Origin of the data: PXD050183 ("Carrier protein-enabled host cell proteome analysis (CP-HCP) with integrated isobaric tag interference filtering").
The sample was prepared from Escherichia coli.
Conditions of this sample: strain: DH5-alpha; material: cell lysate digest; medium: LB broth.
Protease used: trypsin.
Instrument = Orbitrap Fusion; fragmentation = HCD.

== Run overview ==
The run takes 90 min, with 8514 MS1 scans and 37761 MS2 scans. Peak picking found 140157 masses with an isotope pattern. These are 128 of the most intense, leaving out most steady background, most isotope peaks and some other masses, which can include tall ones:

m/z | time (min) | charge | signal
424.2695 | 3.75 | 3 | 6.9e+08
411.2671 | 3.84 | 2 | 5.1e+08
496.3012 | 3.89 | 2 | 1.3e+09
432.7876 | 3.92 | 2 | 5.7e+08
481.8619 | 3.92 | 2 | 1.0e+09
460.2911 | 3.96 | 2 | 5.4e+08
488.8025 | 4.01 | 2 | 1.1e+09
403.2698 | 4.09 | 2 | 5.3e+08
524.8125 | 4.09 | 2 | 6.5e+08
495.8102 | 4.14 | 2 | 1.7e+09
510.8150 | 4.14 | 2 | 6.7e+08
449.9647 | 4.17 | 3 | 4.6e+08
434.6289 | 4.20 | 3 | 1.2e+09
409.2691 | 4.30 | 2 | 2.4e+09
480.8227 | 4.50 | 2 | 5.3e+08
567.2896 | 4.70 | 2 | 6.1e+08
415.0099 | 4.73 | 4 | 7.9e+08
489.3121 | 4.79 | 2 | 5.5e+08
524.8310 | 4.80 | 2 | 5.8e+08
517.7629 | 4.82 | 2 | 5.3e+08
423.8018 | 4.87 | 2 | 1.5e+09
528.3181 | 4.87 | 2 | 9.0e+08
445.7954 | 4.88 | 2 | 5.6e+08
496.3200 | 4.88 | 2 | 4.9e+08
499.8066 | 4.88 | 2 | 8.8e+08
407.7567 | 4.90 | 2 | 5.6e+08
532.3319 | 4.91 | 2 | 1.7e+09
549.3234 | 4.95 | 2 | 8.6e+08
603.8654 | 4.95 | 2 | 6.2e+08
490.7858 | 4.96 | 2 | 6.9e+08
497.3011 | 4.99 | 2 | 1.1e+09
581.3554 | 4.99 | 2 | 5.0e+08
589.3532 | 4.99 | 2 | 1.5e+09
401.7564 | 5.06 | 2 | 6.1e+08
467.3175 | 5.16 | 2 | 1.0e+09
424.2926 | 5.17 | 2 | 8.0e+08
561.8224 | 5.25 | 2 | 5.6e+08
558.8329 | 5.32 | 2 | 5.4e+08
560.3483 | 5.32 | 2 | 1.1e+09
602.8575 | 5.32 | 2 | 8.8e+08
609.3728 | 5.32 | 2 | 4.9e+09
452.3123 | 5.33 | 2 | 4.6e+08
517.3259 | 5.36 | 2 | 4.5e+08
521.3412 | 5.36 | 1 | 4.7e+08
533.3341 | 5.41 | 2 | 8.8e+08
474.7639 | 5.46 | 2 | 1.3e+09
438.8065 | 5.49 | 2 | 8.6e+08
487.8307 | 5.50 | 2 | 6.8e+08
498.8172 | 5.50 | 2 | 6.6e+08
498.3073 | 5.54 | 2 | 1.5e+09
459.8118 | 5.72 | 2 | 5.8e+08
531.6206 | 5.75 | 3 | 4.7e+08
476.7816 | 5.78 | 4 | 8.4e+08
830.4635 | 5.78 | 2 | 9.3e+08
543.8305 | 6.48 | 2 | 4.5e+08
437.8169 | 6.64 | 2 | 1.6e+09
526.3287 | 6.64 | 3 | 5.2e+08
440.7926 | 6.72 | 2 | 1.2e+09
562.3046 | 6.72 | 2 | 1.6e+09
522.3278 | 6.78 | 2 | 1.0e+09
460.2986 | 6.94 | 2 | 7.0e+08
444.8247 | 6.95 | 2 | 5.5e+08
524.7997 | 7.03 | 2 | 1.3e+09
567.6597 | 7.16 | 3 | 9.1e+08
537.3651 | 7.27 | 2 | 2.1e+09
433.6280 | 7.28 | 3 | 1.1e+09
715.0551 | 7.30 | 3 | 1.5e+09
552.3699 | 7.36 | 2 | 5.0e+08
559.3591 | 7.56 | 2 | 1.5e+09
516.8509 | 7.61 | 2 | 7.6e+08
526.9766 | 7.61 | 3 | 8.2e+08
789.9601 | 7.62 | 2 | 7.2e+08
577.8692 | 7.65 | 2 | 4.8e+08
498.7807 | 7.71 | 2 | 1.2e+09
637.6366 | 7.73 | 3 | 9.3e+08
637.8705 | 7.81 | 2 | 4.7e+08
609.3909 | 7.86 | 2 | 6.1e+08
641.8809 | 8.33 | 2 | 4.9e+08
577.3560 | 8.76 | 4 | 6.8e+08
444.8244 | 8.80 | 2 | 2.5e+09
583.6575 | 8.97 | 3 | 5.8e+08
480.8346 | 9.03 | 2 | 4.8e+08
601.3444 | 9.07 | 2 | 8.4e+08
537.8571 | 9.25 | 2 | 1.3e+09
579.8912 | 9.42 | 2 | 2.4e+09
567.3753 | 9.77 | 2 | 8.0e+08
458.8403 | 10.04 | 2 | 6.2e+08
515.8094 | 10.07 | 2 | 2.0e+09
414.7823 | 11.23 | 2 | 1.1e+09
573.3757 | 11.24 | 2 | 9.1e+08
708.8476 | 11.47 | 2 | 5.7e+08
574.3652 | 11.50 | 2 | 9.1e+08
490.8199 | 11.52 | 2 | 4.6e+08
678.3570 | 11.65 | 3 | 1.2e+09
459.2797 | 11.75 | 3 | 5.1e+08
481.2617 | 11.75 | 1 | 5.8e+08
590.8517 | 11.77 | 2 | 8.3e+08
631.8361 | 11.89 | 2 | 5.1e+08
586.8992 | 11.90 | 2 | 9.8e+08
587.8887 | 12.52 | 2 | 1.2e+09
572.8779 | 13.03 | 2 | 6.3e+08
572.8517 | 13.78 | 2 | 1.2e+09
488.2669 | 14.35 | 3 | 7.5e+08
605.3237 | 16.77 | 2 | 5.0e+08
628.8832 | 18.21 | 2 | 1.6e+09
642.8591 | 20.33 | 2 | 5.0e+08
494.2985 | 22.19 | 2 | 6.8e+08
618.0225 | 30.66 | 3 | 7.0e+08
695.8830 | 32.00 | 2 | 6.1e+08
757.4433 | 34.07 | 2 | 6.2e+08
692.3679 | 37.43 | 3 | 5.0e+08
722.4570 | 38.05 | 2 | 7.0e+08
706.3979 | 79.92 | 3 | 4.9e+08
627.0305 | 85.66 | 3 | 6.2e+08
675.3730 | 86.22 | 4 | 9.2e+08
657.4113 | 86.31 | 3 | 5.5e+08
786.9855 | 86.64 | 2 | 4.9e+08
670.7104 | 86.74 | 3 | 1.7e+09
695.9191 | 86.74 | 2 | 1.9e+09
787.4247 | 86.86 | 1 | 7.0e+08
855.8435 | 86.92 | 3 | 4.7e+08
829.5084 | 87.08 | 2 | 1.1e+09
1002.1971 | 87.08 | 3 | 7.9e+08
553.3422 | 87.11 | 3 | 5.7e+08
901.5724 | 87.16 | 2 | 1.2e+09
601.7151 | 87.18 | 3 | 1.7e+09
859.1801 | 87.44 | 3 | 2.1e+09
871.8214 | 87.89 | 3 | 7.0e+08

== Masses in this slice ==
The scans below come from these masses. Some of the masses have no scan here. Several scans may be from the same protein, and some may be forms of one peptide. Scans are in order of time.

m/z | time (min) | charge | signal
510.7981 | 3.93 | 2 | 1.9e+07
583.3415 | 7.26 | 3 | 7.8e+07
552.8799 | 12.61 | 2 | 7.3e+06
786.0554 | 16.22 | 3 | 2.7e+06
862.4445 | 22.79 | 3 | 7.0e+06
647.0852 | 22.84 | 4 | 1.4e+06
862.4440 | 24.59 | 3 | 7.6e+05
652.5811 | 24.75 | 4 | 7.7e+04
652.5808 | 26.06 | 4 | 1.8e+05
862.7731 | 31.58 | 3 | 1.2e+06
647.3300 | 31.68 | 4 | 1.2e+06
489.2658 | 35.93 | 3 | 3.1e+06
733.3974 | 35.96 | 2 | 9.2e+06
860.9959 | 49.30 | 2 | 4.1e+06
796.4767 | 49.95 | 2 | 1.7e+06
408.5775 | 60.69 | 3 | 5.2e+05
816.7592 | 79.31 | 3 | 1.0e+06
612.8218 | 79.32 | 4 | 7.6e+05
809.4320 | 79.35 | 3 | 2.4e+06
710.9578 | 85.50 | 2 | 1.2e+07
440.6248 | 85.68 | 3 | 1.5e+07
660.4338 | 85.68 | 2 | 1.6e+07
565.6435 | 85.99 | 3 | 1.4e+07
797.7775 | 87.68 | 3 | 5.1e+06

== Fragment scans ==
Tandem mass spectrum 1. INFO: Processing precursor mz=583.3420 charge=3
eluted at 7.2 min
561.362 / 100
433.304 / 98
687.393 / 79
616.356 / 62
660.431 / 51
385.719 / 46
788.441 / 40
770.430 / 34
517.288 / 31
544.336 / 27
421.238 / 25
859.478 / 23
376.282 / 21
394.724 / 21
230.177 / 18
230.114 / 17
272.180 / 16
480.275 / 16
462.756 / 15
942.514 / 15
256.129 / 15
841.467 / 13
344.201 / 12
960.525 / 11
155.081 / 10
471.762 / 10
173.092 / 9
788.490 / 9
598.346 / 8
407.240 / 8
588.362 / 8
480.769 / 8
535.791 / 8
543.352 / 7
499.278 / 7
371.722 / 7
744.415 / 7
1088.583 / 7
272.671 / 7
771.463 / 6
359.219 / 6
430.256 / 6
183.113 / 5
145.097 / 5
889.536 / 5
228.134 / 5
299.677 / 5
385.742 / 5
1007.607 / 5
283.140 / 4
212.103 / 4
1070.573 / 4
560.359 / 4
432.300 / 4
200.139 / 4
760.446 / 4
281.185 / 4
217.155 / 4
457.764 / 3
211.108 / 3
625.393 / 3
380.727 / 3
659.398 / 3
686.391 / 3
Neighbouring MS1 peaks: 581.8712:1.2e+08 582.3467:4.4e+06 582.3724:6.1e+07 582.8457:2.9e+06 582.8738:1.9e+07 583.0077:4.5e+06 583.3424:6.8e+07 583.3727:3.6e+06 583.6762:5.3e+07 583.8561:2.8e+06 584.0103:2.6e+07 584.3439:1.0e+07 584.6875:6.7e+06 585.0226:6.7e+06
Fragment annotation: 376.282 -> y1, 433.304 -> y2, 217.155 -> y2 2+, 561.362 -> y3, 281.185 -> y3 2+, 660.431 -> y4, 788.490 -> y5, 889.536 -> y6, 359.219 -> b1, 430.256 -> b2, 517.288 -> b3, 616.356 -> b4, 687.393 -> b5, 788.441 -> b6, 859.478 -> b7, 960.525 -> b8, 1088.583 -> b9, 543.352 -> y3-H2O, 544.336 -> y3-NH3, 272.671 -> y3-NH3 2+, 771.463 -> y5-NH3, 686.391 -> y12-H2O 2+, 499.278 -> b3-H2O, 598.346 -> b4-H2O, 770.430 -> b6-H2O, 841.467 -> b7-H2O, 942.514 -> b8-H2O, 1070.573 -> b9-H2O, 588.362 -> a4, 659.398 -> a5, 760.446 -> a6, 145.097 -> internal AT-CO, 155.081 -> internal AT-H2O, 173.092 -> internal AT, 200.139 -> internal QV-CO, 212.103 -> internal TQ-H2O, 228.134 -> internal QV, 230.114 -> internal TQ
Call: [+229.1629]-EASVATATQVQGK[+229.1629]
Match probability: 99%
Could also be: none close

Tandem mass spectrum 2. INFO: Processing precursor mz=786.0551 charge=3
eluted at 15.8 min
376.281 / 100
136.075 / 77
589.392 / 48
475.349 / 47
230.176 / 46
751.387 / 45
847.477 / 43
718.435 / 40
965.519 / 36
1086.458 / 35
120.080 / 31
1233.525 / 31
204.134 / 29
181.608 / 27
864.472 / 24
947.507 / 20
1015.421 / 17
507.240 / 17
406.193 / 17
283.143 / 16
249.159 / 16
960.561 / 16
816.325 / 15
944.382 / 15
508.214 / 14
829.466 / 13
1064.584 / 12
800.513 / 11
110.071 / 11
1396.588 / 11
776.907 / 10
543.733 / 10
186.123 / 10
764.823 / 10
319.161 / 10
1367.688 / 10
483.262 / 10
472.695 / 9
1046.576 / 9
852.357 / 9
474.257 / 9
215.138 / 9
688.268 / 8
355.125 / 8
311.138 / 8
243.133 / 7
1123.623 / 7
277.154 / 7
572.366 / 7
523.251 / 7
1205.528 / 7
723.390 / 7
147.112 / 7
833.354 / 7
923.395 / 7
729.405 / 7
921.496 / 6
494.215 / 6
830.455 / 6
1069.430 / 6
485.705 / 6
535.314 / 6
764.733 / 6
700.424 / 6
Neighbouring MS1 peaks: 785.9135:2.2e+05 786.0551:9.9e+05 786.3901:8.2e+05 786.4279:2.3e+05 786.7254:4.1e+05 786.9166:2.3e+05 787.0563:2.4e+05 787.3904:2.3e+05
Fragment annotation: 475.349 -> y2, 589.392 -> y3, 718.435 -> y4, 847.477 -> y5, 960.561 -> y6, 1123.623 -> y7, 688.268 -> b6, 816.325 -> b7, 944.382 -> b8, 472.695 -> b8 2+, 1015.421 -> b9, 508.214 -> b9 2+, 1086.458 -> b10, 543.733 -> b10 2+, 1233.525 -> b11, 1396.588 -> b12, 572.366 -> y3-NH3, 700.424 -> y4-H2O, 829.466 -> y5-H2O, 1069.430 -> b10-NH3, 1205.528 -> a11, 215.138 -> internal IE-CO, 243.133 -> internal IE, 249.159 -> internal YI-CO, 277.154 -> internal YI, 283.143 -> internal FY-CO, 311.138 -> internal FY, 110.071 -> Imm-H, 120.080 -> Imm-F, 136.075 -> Imm-Y
Call: YGENSHQQAAFYIEENVK[+229.1629]
Match probability: 99%
Could also be: none close

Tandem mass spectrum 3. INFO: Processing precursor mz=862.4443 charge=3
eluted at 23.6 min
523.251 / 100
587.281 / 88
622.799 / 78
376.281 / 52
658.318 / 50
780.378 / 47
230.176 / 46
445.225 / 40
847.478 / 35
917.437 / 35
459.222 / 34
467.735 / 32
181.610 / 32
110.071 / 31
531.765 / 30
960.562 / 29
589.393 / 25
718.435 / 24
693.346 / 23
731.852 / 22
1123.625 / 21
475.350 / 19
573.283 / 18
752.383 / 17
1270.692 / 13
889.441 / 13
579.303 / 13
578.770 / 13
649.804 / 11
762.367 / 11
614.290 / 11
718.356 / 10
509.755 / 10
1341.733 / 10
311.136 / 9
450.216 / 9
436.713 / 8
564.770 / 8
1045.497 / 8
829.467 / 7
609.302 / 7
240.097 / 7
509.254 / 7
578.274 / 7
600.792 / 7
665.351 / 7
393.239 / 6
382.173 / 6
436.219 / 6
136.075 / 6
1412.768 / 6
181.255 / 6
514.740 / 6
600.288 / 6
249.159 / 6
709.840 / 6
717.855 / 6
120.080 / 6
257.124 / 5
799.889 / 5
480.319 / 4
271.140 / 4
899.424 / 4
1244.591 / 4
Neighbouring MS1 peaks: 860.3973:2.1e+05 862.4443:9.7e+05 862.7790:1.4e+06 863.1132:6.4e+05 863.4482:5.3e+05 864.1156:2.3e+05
Compared with scan 2, this peptide measures about 229.17 Da heavier. The peaks in common include that scan's y2, y3, y4, y5, y6 and y7. Shifted by that mass, divided by the ion's charge: scan 2's b6 to 917.437, b7 to 1045.497, b8 2+ to 587.281, b9 to 1244.591, b9 2+ to 622.799.
Fragment annotation: 376.281 -> y1, 475.350 -> y2, 589.393 -> y3, 718.435 -> y4, 847.478 -> y5, 960.562 -> y6, 1123.625 -> y7, 1270.692 -> y8, 1341.733 -> y9, 1412.768 -> y10, 393.239 -> b1, 579.303 -> b3, 693.346 -> b4, 780.378 -> b5, 917.437 -> b6, 459.222 -> b6 2+, 1045.497 -> b7, 523.251 -> b7 2+, 587.281 -> b8 2+, 1244.591 -> b9, 622.799 -> b9 2+, 658.318 -> b10 2+, 731.852 -> b11 2+, 829.467 -> y5-H2O, 762.367 -> b5-H2O, 899.424 -> b6-H2O, 450.216 -> b6-H2O 2+, 514.740 -> b7-NH3 2+, 578.274 -> b8-H2O 2+, 578.770 -> b8-NH3 2+, 614.290 -> b9-NH3 2+, 649.804 -> b10-NH3 2+, 665.351 -> a4, 752.383 -> a5, 889.441 -> a6, 257.124 -> internal QQ, 271.140 -> internal QAA, 110.071 -> Imm-H, 120.080 -> Imm-F, 136.075 -> Imm-Y
Call: [+229.1629]-YGENSHQQAAFYIEENVK[+229.1629]
Match probability: 99%
Could also be: none close

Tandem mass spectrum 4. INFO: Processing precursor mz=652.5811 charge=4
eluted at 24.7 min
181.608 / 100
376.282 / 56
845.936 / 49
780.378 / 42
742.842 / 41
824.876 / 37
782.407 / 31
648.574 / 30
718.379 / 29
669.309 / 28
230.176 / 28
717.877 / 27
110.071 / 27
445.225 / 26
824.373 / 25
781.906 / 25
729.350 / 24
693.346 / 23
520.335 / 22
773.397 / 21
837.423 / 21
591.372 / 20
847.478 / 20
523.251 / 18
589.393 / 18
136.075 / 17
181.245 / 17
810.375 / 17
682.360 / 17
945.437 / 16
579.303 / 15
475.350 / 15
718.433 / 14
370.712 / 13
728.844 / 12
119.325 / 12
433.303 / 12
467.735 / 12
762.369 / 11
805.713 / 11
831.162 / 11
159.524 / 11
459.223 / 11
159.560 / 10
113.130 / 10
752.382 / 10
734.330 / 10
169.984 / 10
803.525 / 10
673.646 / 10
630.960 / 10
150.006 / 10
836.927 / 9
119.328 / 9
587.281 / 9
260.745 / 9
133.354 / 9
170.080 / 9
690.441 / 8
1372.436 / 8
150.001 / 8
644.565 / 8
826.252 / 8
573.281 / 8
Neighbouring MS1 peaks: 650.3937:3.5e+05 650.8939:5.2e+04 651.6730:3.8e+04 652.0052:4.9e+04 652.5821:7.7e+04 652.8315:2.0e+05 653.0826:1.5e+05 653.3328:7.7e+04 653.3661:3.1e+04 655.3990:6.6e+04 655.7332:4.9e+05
Fragment annotation: nothing assigned
Call: none found

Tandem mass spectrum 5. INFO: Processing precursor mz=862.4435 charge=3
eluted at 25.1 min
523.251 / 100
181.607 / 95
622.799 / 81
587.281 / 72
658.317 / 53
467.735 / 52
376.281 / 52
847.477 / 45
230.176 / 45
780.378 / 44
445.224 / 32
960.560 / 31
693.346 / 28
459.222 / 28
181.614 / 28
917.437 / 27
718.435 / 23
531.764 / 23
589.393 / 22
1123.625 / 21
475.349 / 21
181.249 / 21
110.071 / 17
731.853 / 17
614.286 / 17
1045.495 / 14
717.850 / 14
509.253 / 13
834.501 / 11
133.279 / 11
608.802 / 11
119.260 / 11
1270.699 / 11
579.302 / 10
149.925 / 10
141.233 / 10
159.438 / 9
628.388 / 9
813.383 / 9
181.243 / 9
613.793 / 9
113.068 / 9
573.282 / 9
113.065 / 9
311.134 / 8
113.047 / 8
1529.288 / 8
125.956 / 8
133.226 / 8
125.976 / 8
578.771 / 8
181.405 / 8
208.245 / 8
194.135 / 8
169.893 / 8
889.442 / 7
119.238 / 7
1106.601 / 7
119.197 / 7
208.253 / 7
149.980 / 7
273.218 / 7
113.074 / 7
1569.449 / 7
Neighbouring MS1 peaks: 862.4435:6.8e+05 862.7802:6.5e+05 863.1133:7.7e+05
Same precursor as scan 3, but 2 min later. The peaks in common include that scan's y1, y2, y3, y4, y5, y6, y7 and y8.
Fragment annotation: 376.281 -> y1, 475.349 -> y2, 589.393 -> y3, 718.435 -> y4, 847.477 -> y5, 960.560 -> y6, 1123.625 -> y7, 1270.699 -> y8, 579.302 -> b3, 693.346 -> b4, 780.378 -> b5, 917.437 -> b6, 459.222 -> b6 2+, 1045.495 -> b7, 523.251 -> b7 2+, 587.281 -> b8 2+, 622.799 -> b9 2+, 658.317 -> b10 2+, 731.853 -> b11 2+, 813.383 -> b12 2+, 1106.601 -> y7-NH3, 578.771 -> b8-NH3 2+, 613.793 -> b9-H2O 2+, 614.286 -> b9-NH3 2+, 889.442 -> a6, 110.071 -> Imm-H
Call: [+229.1629]-YGENSHQQAAFYIEENVK[+229.1629]
Match probability: 99%
Could also be: none close

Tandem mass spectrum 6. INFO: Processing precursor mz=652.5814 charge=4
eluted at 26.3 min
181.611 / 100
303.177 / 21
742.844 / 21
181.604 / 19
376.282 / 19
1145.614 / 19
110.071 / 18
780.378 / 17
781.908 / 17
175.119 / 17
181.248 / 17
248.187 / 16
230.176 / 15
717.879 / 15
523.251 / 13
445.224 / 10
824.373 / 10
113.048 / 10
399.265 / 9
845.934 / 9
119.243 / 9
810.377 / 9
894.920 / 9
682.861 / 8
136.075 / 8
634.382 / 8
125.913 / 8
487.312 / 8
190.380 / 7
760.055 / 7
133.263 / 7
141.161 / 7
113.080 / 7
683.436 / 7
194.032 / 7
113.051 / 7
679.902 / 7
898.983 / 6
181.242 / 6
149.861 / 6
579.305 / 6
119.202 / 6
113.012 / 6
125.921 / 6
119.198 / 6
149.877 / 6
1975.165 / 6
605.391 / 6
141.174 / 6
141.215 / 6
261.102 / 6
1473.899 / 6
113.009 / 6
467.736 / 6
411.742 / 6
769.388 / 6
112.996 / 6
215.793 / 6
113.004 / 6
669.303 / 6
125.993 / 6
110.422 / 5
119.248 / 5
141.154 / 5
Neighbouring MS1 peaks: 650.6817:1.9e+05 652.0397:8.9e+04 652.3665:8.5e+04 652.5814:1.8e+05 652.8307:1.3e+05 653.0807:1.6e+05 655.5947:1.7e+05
Fragment annotation: nothing assigned
Call: no confident match

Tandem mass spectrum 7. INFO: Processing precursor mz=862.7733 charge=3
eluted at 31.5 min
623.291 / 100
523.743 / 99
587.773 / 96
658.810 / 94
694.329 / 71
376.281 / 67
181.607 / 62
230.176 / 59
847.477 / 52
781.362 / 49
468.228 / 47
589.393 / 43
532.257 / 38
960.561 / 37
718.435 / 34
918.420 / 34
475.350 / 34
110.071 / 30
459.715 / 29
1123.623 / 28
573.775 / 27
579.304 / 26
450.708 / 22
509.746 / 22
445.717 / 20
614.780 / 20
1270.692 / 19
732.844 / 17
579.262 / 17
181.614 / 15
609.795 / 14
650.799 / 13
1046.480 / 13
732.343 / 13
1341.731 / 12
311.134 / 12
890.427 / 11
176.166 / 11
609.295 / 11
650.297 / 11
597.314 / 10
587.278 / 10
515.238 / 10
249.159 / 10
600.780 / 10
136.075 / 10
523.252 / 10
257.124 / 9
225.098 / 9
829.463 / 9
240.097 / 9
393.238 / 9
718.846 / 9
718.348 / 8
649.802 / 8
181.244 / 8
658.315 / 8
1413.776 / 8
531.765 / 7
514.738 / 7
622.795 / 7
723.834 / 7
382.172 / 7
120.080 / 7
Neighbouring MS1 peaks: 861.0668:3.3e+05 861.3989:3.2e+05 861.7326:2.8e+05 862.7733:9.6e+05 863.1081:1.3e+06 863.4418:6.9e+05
Compared with scan 3, this peptide measures about 0.99 Da heavier. Shared peaks include scan 3's y2, y3, y4, y5, y6, y7, y8 and y9. Moved by the same mass, divided by the ion's charge: that scan's b4 to 694.329, b5 to 781.362, b6 to 918.420, b6 2+ to 459.715, b7 to 1046.480.
Fragment annotation: 376.281 -> y1, 475.350 -> y2, 589.393 -> y3, 718.435 -> y4, 847.477 -> y5, 960.561 -> y6, 1123.623 -> y7, 1270.692 -> y8, 1341.731 -> y9, 393.238 -> b1, 579.304 -> b3, 694.329 -> b4, 781.362 -> b5, 918.420 -> b6, 459.715 -> b6 2+, 1046.480 -> b7, 523.743 -> b7 2+, 587.773 -> b8 2+, 623.291 -> b9 2+, 658.810 -> b10 2+, 732.343 -> b11 2+, 829.463 -> y5-H2O, 450.708 -> b6-H2O 2+, 514.738 -> b7-H2O 2+, 579.262 -> b8-NH3 2+, 614.780 -> b9-NH3 2+, 649.802 -> b10-H2O 2+, 650.297 -> b10-NH3 2+, 723.834 -> b11-NH3 2+, 890.427 -> a6, 225.098 -> internal SH, 257.124 -> internal QQ, 110.071 -> Imm-H, 120.080 -> Imm-F, 136.075 -> Imm-Y, 650.799 -> b10-NH3 2+ M+1, 732.844 -> b11 2+ M+1
Call: [+229.1629]-YGEN[+0.9840]SHQQAAFYIEENVK[+229.1629]
Match probability: 99%
Could also be: none close

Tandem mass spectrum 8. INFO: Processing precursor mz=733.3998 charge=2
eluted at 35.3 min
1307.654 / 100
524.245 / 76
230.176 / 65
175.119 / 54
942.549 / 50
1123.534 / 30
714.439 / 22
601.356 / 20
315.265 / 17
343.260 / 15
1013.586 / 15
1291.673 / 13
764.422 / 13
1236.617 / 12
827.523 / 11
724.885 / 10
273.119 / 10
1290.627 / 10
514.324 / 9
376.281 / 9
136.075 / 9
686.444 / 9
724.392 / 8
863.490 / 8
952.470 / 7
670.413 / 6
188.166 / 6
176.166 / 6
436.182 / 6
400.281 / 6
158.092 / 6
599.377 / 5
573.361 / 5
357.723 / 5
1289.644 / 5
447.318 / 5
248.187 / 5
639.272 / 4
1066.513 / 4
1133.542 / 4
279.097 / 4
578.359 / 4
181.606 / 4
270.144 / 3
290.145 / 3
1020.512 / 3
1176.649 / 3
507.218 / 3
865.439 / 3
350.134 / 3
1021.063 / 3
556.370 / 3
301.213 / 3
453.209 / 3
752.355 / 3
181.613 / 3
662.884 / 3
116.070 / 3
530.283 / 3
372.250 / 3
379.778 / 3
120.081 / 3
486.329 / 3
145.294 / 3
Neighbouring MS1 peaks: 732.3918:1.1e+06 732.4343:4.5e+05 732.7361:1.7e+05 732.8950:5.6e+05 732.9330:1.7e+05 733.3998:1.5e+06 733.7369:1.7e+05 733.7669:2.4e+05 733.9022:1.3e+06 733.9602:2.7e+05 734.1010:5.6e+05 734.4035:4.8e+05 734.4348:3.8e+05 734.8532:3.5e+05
Fragment annotation: 175.119 -> y1, 290.145 -> y2, 453.209 -> y3, 524.245 -> y4, 639.272 -> y5, 752.355 -> y6, 865.439 -> y7, 952.470 -> y8, 1066.513 -> y9, 1123.534 -> y10, 343.260 -> b1, 400.281 -> b2, 514.324 -> b3, 601.356 -> b4, 714.439 -> b5, 827.523 -> b6, 942.549 -> b7, 1013.586 -> b8, 1176.649 -> b9, 1291.673 -> b10, 158.092 -> y1-NH3, 273.119 -> y2-NH3, 436.182 -> y3-NH3, 507.218 -> y4-NH3, 315.265 -> a1, 486.329 -> a3, 686.444 -> a5, 724.392 -> precursor-H2O 2+, 724.885 -> precursor-NH3 2+, 279.097 -> internal YD, 350.134 -> internal DAY, 136.075 -> Imm-Y
Call: [+229.1629]-IGNSILDAYDR
Match probability: 99%
Could also be: none close

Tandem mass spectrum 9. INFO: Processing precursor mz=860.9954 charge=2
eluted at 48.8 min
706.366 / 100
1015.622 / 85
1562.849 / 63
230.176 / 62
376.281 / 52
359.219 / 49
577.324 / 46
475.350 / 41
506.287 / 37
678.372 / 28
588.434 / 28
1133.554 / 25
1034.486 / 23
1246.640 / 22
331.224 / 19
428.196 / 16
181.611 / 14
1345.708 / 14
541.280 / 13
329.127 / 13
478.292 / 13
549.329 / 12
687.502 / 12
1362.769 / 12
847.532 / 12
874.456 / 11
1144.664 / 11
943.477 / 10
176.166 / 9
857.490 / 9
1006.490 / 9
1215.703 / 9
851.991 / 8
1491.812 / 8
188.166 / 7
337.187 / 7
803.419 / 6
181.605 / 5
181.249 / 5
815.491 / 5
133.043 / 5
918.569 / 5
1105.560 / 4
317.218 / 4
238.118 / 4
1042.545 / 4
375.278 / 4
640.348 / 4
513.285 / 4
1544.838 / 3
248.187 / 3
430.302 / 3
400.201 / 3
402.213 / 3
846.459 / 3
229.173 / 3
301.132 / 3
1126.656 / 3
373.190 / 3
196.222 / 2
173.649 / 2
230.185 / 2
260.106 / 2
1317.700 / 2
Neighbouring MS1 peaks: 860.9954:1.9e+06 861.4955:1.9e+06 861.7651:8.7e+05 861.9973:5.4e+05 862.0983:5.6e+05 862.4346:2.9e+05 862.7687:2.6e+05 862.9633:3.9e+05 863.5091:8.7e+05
Fragment annotation: 376.281 -> y1, 475.350 -> y2, 588.434 -> y3, 687.502 -> y4, 847.532 -> y5, 918.569 -> y6, 1015.622 -> y7, 1144.664 -> y8, 1215.703 -> y9, 1362.769 -> y10, 359.219 -> b1, 506.287 -> b2, 577.324 -> b3, 706.366 -> b4, 803.419 -> b5, 874.456 -> b6, 1034.486 -> b7, 1133.554 -> b8, 1246.640 -> b9, 1345.708 -> b10, 1126.656 -> y8-H2O, 331.224 -> a1, 478.292 -> a2, 549.329 -> a3, 678.372 -> a4, 846.459 -> a6, 1006.490 -> a7, 1105.560 -> a8, 851.991 -> precursor-H2O 2+, 260.106 -> internal C[+57.0215]V, 329.127 -> internal PAC[+57.0215], 373.190 -> internal C[+57.0215]VI, 428.196 -> internal PAC[+57.0215]V, 541.280 -> internal PAC[+57.0215]VI, 640.348 -> internal PAC[+57.0215]VIV, 133.043 -> Imm-C(cam)
Call: [+229.1629]-EFAEPAC[+57.0215]VIVK[+229.1629]
Match probability: 99%
Could also be: none close

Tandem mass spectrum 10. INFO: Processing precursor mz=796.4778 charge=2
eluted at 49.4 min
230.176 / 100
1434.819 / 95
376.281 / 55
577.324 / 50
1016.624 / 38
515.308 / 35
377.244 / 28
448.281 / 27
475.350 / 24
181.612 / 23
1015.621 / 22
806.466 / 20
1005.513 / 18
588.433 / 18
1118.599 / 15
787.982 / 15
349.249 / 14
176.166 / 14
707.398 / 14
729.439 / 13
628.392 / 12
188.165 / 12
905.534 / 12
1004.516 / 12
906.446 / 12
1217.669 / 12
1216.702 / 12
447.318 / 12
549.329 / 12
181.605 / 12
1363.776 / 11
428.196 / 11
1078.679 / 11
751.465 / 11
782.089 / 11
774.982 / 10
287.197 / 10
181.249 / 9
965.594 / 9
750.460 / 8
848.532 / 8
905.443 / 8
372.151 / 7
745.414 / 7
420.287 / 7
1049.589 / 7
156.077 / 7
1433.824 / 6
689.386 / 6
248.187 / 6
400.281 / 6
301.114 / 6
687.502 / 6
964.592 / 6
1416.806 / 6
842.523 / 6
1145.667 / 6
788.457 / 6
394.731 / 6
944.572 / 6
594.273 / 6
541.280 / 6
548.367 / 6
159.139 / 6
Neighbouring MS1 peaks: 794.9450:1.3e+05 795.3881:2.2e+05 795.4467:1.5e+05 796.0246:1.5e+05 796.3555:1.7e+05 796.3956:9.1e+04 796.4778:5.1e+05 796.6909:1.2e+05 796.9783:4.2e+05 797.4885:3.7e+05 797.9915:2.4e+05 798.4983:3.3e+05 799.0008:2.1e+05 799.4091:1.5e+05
Compared with scan 9, this peptide measures about 129.04 Da lighter. The peaks in common include scan 9's y1, y2, y3, y4 and y7. Moved by the same mass: that scan's b2 to 377.244 (b1 here), b3 to 448.281 (b2 here), b4 to 577.324 (b3 here), b6 to 745.414 (b5 here), b7 to 905.443 (b6 here).
Fragment annotation: 376.281 -> y1, 475.350 -> y2, 588.433 -> y3, 687.502 -> y4, 1015.621 -> y7, 377.244 -> b1, 448.281 -> b2, 577.324 -> b3, 745.414 -> b5, 905.443 -> b6, 1004.516 -> b7, 349.249 -> a1, 420.287 -> a2, 549.329 -> a3
Call: [+229.1629]-FAEPAC[+57.0215]VIVK[+229.1629]
Match probability: 99%
Could also be: none close

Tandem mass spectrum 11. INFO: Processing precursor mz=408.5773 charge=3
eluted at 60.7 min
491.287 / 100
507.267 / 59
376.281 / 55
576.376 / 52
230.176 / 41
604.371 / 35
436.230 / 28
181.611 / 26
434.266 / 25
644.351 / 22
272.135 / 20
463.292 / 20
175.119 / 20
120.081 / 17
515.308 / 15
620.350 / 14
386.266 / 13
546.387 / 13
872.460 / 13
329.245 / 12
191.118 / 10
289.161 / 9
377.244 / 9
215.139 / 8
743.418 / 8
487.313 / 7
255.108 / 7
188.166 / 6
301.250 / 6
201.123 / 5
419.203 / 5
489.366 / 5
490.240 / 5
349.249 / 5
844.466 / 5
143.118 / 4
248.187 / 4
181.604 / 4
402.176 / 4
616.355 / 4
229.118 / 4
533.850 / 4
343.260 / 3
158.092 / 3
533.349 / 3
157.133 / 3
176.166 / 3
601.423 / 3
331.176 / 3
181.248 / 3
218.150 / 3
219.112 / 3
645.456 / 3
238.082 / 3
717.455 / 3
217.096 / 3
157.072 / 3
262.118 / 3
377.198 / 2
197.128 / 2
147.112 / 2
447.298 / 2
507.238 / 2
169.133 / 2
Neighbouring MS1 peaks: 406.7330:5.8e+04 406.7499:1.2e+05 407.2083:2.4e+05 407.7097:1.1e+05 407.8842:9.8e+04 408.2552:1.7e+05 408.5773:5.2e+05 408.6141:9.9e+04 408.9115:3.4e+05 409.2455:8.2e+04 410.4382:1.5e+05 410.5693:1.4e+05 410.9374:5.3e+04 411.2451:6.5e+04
Fragment annotation: 175.119 -> y1, 289.161 -> y2, 436.230 -> y3, 507.267 -> y4, 620.350 -> y5, 377.244 -> b1, 434.266 -> b2, 491.287 -> b3, 604.371 -> b4, 717.455 -> b5, 158.092 -> y1-NH3, 272.135 -> y2-NH3, 419.203 -> y3-NH3, 490.240 -> y4-NH3, 349.249 -> a1, 463.292 -> a3, 576.376 -> a4, 191.118 -> internal AF-CO, 219.112 -> internal AF, 262.118 -> internal FN, 120.081 -> Imm-F
Call: [+229.1629]-FGGIIAFNR
Match probability: 99%
Could also be: none close

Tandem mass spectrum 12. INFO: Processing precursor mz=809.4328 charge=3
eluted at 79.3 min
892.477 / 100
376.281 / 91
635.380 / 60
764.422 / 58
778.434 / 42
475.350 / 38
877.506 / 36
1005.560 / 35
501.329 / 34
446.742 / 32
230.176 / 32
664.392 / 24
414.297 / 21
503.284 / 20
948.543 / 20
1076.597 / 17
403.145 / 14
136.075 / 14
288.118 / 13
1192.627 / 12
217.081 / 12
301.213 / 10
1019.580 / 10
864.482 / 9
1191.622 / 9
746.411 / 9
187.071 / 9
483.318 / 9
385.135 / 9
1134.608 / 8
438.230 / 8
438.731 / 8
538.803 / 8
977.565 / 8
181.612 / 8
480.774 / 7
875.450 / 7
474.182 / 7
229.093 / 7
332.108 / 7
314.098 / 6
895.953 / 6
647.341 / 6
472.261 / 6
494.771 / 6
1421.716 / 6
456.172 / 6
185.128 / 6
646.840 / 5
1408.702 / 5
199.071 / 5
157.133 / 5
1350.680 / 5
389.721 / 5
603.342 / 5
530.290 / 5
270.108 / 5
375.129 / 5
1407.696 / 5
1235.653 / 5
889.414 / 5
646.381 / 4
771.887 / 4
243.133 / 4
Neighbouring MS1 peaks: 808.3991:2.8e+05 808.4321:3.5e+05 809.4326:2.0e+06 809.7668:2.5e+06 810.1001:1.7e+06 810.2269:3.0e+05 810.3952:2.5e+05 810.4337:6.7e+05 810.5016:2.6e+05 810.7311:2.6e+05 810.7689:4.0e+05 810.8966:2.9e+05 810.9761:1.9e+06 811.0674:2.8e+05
Fragment annotation: 376.281 -> y1, 475.350 -> y2, 635.380 -> y3, 764.422 -> y4, 877.506 -> y5, 948.543 -> y6, 1019.580 -> y7, 1134.608 -> y8, 1235.653 -> y9, 1350.680 -> y10, 1421.716 -> y11, 301.213 -> b1, 414.297 -> b2, 501.329 -> b3, 664.392 -> b4, 778.434 -> b5, 892.477 -> b6, 1005.560 -> b7, 1076.597 -> b8, 1191.622 -> b9, 1407.696 -> b11, 746.411 -> y4-H2O, 483.318 -> b3-H2O, 646.381 -> b4-H2O, 875.450 -> b6-NH3, 864.482 -> a6, 977.565 -> a7, 157.133 -> internal IA-CO, 185.128 -> internal IA, 187.071 -> internal AD, 199.071 -> internal DT-H2O, 217.081 -> internal DT, 229.093 -> internal NN, 243.133 -> internal LE, 270.108 -> internal ADT-H2O, 288.118 -> internal ADT, 314.098 -> internal DTD-H2O, 332.108 -> internal DTD, 403.145 -> internal ADTD, 136.075 -> Imm-Y, 1192.627 -> b9 M+1, 1408.702 -> b11 M+1
Call: [+229.1629]-ALSYNNIADTDAALEC[+57.0215]VK[+229.1629]
Match probability: 99%
Could also be: none close

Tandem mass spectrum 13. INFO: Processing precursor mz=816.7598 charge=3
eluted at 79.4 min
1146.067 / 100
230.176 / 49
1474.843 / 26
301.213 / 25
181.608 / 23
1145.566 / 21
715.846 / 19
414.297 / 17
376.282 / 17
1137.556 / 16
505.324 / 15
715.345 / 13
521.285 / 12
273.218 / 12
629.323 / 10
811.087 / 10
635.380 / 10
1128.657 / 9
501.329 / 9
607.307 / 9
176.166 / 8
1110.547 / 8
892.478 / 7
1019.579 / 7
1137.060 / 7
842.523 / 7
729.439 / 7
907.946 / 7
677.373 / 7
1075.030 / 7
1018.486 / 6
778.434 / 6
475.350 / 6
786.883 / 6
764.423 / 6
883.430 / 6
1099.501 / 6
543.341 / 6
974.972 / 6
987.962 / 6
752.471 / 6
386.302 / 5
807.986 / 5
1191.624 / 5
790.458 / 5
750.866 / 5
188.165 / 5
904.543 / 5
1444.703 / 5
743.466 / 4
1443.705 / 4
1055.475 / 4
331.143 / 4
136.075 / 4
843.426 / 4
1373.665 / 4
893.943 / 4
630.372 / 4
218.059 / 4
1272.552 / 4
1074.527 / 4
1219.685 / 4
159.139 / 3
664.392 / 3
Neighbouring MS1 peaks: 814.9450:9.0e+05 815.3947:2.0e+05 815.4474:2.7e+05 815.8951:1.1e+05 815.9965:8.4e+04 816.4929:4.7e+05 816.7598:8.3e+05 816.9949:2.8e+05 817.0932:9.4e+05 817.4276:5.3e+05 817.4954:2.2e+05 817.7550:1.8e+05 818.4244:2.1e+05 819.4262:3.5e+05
Against scan 12, this peptide measures about 21.98 Da heavier. The peaks in common include that scan's b5, b6, b9, y1, y2, y3, y4 and y7. Shifted by that mass: scan 12's y11 to 1443.705.
Fragment annotation: 376.282 -> y1, 475.350 -> y2, 635.380 -> y3, 764.423 -> y4, 1019.579 -> y7, 629.323 -> y9 2+, 1443.705 -> y11, 1074.527 -> y17 2+, 301.213 -> b1, 414.297 -> b2, 501.329 -> b3, 664.392 -> b4, 778.434 -> b5, 892.478 -> b6, 1191.624 -> b9, 273.218 -> a1, 386.302 -> a2, 811.087 -> precursor-NH3 3+, 136.075 -> Imm-Y, 1075.030 -> y17 2+ M+1, 1444.703 -> y11 M+1
Call: [+229.1629]-ALSYNNIADTDAALEC[+57.0215]VK[+229.1629] and a sodium ion in place of a proton (+21.982 Da), position not fixed by the fragments
Match probability: 90%
Could also be: none close

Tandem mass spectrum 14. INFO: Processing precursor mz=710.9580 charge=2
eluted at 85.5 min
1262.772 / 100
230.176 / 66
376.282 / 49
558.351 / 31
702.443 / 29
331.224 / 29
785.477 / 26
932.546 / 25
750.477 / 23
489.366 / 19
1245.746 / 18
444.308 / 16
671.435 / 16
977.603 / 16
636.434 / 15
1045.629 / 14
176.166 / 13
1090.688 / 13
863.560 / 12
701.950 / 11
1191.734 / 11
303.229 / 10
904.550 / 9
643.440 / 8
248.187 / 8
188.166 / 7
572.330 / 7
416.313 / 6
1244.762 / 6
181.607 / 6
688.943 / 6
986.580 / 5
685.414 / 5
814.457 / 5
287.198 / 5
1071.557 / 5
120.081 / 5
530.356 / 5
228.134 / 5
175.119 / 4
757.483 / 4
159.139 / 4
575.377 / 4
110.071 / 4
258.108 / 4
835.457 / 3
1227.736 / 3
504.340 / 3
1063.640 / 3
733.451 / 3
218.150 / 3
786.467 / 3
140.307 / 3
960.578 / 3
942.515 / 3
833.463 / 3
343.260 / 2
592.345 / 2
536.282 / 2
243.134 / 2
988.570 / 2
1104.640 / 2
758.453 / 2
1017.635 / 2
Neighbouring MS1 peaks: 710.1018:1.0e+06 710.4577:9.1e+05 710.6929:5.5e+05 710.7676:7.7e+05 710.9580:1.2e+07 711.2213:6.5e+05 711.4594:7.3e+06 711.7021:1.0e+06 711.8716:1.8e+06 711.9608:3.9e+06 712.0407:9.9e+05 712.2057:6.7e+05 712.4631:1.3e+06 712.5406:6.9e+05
Fragment annotation: 376.282 -> y1, 489.366 -> y2, 636.434 -> y3, 750.477 -> y4, 863.560 -> y5, 977.603 -> y6, 1090.688 -> y7, 331.224 -> b1, 444.308 -> b2, 558.351 -> b3, 671.435 -> b4, 785.477 -> b5, 932.546 -> b6, 1045.629 -> b7, 733.451 -> y4-NH3, 960.578 -> y6-NH3, 303.229 -> a1, 416.313 -> a2, 530.356 -> a3, 643.440 -> a4, 757.483 -> a5, 904.550 -> a6, 1017.635 -> a7, 701.950 -> precursor-H2O 2+, 702.443 -> precursor-NH3 2+, 228.134 -> internal LN, 120.081 -> Imm-F
Call: [+229.1629]-TLNLNFIK[+229.1629]
Match probability: 99%
Could also be: none close

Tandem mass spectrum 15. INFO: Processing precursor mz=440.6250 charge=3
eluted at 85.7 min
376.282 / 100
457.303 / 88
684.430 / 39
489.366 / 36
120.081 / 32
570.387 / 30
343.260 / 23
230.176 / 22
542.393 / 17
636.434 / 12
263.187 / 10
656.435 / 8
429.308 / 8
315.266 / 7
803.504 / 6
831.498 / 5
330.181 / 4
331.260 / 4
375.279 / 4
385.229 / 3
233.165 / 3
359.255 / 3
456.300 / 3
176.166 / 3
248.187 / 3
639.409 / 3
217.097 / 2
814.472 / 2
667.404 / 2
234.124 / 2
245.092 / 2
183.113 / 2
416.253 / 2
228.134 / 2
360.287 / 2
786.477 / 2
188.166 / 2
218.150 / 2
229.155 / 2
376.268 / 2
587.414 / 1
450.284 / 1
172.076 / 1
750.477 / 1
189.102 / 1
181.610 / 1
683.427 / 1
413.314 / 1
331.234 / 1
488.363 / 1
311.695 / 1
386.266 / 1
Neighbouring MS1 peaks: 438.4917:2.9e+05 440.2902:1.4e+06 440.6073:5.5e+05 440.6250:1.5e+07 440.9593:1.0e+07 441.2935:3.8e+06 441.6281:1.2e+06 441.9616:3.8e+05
Against scan 14, the neutral mass is about 101.05 Da lighter. The peaks in common include that scan's y1, y2, y3 and y4. Moved by the same mass: that scan's b2 to 343.260 (b1 here), b3 to 457.303 (b2 here), b4 to 570.387 (b3 here), b5 to 684.430 (b4 here), b6 to 831.498 (b5 here).
Fragment annotation: 376.282 -> y1, 489.366 -> y2, 636.434 -> y3, 750.477 -> y4, 343.260 -> b1, 457.303 -> b2, 570.387 -> b3, 684.430 -> b4, 831.498 -> b5, 359.255 -> y1-NH3, 667.404 -> b4-NH3, 814.472 -> b5-NH3, 315.266 -> a1, 429.308 -> a2, 542.393 -> a3, 656.435 -> a4, 803.504 -> a5, 120.081 -> Imm-F
Call: [+229.1629]-LNLNFIK[+229.1629]
Match probability: 99%
Could also be: none close

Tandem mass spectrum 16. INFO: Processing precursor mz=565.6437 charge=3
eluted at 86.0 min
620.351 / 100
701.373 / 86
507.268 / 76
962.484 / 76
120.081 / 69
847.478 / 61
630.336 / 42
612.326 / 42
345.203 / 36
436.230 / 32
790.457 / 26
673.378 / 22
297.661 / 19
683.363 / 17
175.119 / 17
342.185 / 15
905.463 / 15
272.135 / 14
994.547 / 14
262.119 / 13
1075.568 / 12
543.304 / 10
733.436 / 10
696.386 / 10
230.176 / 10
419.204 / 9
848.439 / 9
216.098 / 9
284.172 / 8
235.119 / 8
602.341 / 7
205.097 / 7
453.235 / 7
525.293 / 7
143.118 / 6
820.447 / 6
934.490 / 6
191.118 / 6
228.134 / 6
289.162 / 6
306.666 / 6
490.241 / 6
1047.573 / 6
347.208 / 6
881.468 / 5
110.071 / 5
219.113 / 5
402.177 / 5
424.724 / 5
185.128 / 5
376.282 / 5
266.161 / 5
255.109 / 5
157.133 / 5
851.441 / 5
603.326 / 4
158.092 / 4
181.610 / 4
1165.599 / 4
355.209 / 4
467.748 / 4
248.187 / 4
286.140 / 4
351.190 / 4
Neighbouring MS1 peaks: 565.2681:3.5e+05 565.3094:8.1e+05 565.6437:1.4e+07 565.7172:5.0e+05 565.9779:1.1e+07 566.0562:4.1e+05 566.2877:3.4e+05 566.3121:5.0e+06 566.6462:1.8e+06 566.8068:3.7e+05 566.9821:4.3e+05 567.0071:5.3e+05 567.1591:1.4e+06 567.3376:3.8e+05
Against scan 11, the neutral mass is about 471.20 Da heavier. Recurring here: that scan's y1, y2, y3, y4 and y5. Shifted by that mass: that scan's b1 to 848.439 (b6 here), b2 to 905.463 (b7 here), b3 to 962.484 (b8 here), b4 to 1075.568 (b9 here).
Fragment annotation: 175.119 -> y1, 289.162 -> y2, 436.230 -> y3, 507.268 -> y4, 620.351 -> y5, 733.436 -> y6, 790.457 -> y7, 847.478 -> y8, 994.547 -> y9, 630.336 -> b4, 701.373 -> b5, 848.439 -> b6, 905.463 -> b7, 962.484 -> b8, 1075.568 -> b9, 158.092 -> y1-NH3, 272.135 -> y2-NH3, 419.204 -> y3-NH3, 490.241 -> y4-NH3, 603.326 -> y5-NH3, 612.326 -> b4-H2O, 683.363 -> b5-H2O, 934.490 -> a8, 1047.573 -> a9, 157.133 -> internal IA-CO, 185.128 -> internal IA, 191.118 -> internal AF-CO, 205.097 -> internal FG, 219.113 -> internal AF, 228.134 -> internal GGI, 262.119 -> internal FN, 286.140 -> internal PTS, 120.081 -> Imm-F
Call: [+229.1629]-DPTSAFGGIIAFNR
Match probability: 99%
Could also be: none close

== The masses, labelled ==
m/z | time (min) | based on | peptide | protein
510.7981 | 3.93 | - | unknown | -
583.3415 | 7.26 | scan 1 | [+229.1629]-EASVATATQVQGK[+229.1629] | purH
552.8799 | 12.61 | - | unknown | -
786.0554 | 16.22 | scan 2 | YGENSHQQAAFYIEENVK[+229.1629] | purH
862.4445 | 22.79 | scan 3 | [+229.1629]-YGENSHQQAAFYIEENVK[+229.1629] | purH
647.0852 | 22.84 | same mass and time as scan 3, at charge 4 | [+229.1629]-YGENSHQQAAFYIEENVK[+229.1629] | purH
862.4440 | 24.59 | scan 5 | [+229.1629]-YGENSHQQAAFYIEENVK[+229.1629] | purH
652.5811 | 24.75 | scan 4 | unknown | -
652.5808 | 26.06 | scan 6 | unknown | -
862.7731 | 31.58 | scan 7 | [+229.1629]-YGEN[+0.9840]SHQQAAFYIEENVK[+229.1629] | purH
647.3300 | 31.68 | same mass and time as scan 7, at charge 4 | [+229.1629]-YGEN[+0.9840]SHQQAAFYIEENVK[+229.1629] | purH
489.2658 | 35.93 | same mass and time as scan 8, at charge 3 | [+229.1629]-IGNSILDAYDR | purH
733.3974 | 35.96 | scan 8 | [+229.1629]-IGNSILDAYDR | purH
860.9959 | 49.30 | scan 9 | [+229.1629]-EFAEPAC[+57.0215]VIVK[+229.1629] | purH
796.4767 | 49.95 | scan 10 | [+229.1629]-FAEPAC[+57.0215]VIVK[+229.1629] | purH
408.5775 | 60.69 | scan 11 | [+229.1629]-FGGIIAFNR | purH
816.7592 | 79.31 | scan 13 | [+229.1629]-ALSYNNIADTDAALEC[+57.0215]VK[+229.1629] with a sodium ion in place of a proton (+21.982 Da) (unlocalised) | purH
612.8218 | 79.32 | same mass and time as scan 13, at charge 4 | [+229.1629]-ALSYNNIADTDAALEC[+57.0215]VK[+229.1629] + a sodium ion in place of a proton (+21.982 Da) (site open) | purH
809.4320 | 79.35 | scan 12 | [+229.1629]-ALSYNNIADTDAALEC[+57.0215]VK[+229.1629] | purH
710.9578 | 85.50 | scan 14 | [+229.1629]-TLNLNFIK[+229.1629] | purH
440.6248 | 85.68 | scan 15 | [+229.1629]-LNLNFIK[+229.1629] | purH
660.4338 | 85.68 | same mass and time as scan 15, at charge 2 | [+229.1629]-LNLNFIK[+229.1629] | purH
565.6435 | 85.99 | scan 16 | [+229.1629]-DPTSAFGGIIAFNR | purH
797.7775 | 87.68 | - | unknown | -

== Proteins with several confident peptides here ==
- Scans 1, 2, 3, 5, 7, 8, 9, 10, 11, 12, 13, 14, 15 and 16: 10 peptides of Bifunctional purine biosynthesis protein PurH (purH, P15639). These scans cover residues 215-222, 228-287, 296-306 and 311-324 of its 529 residues.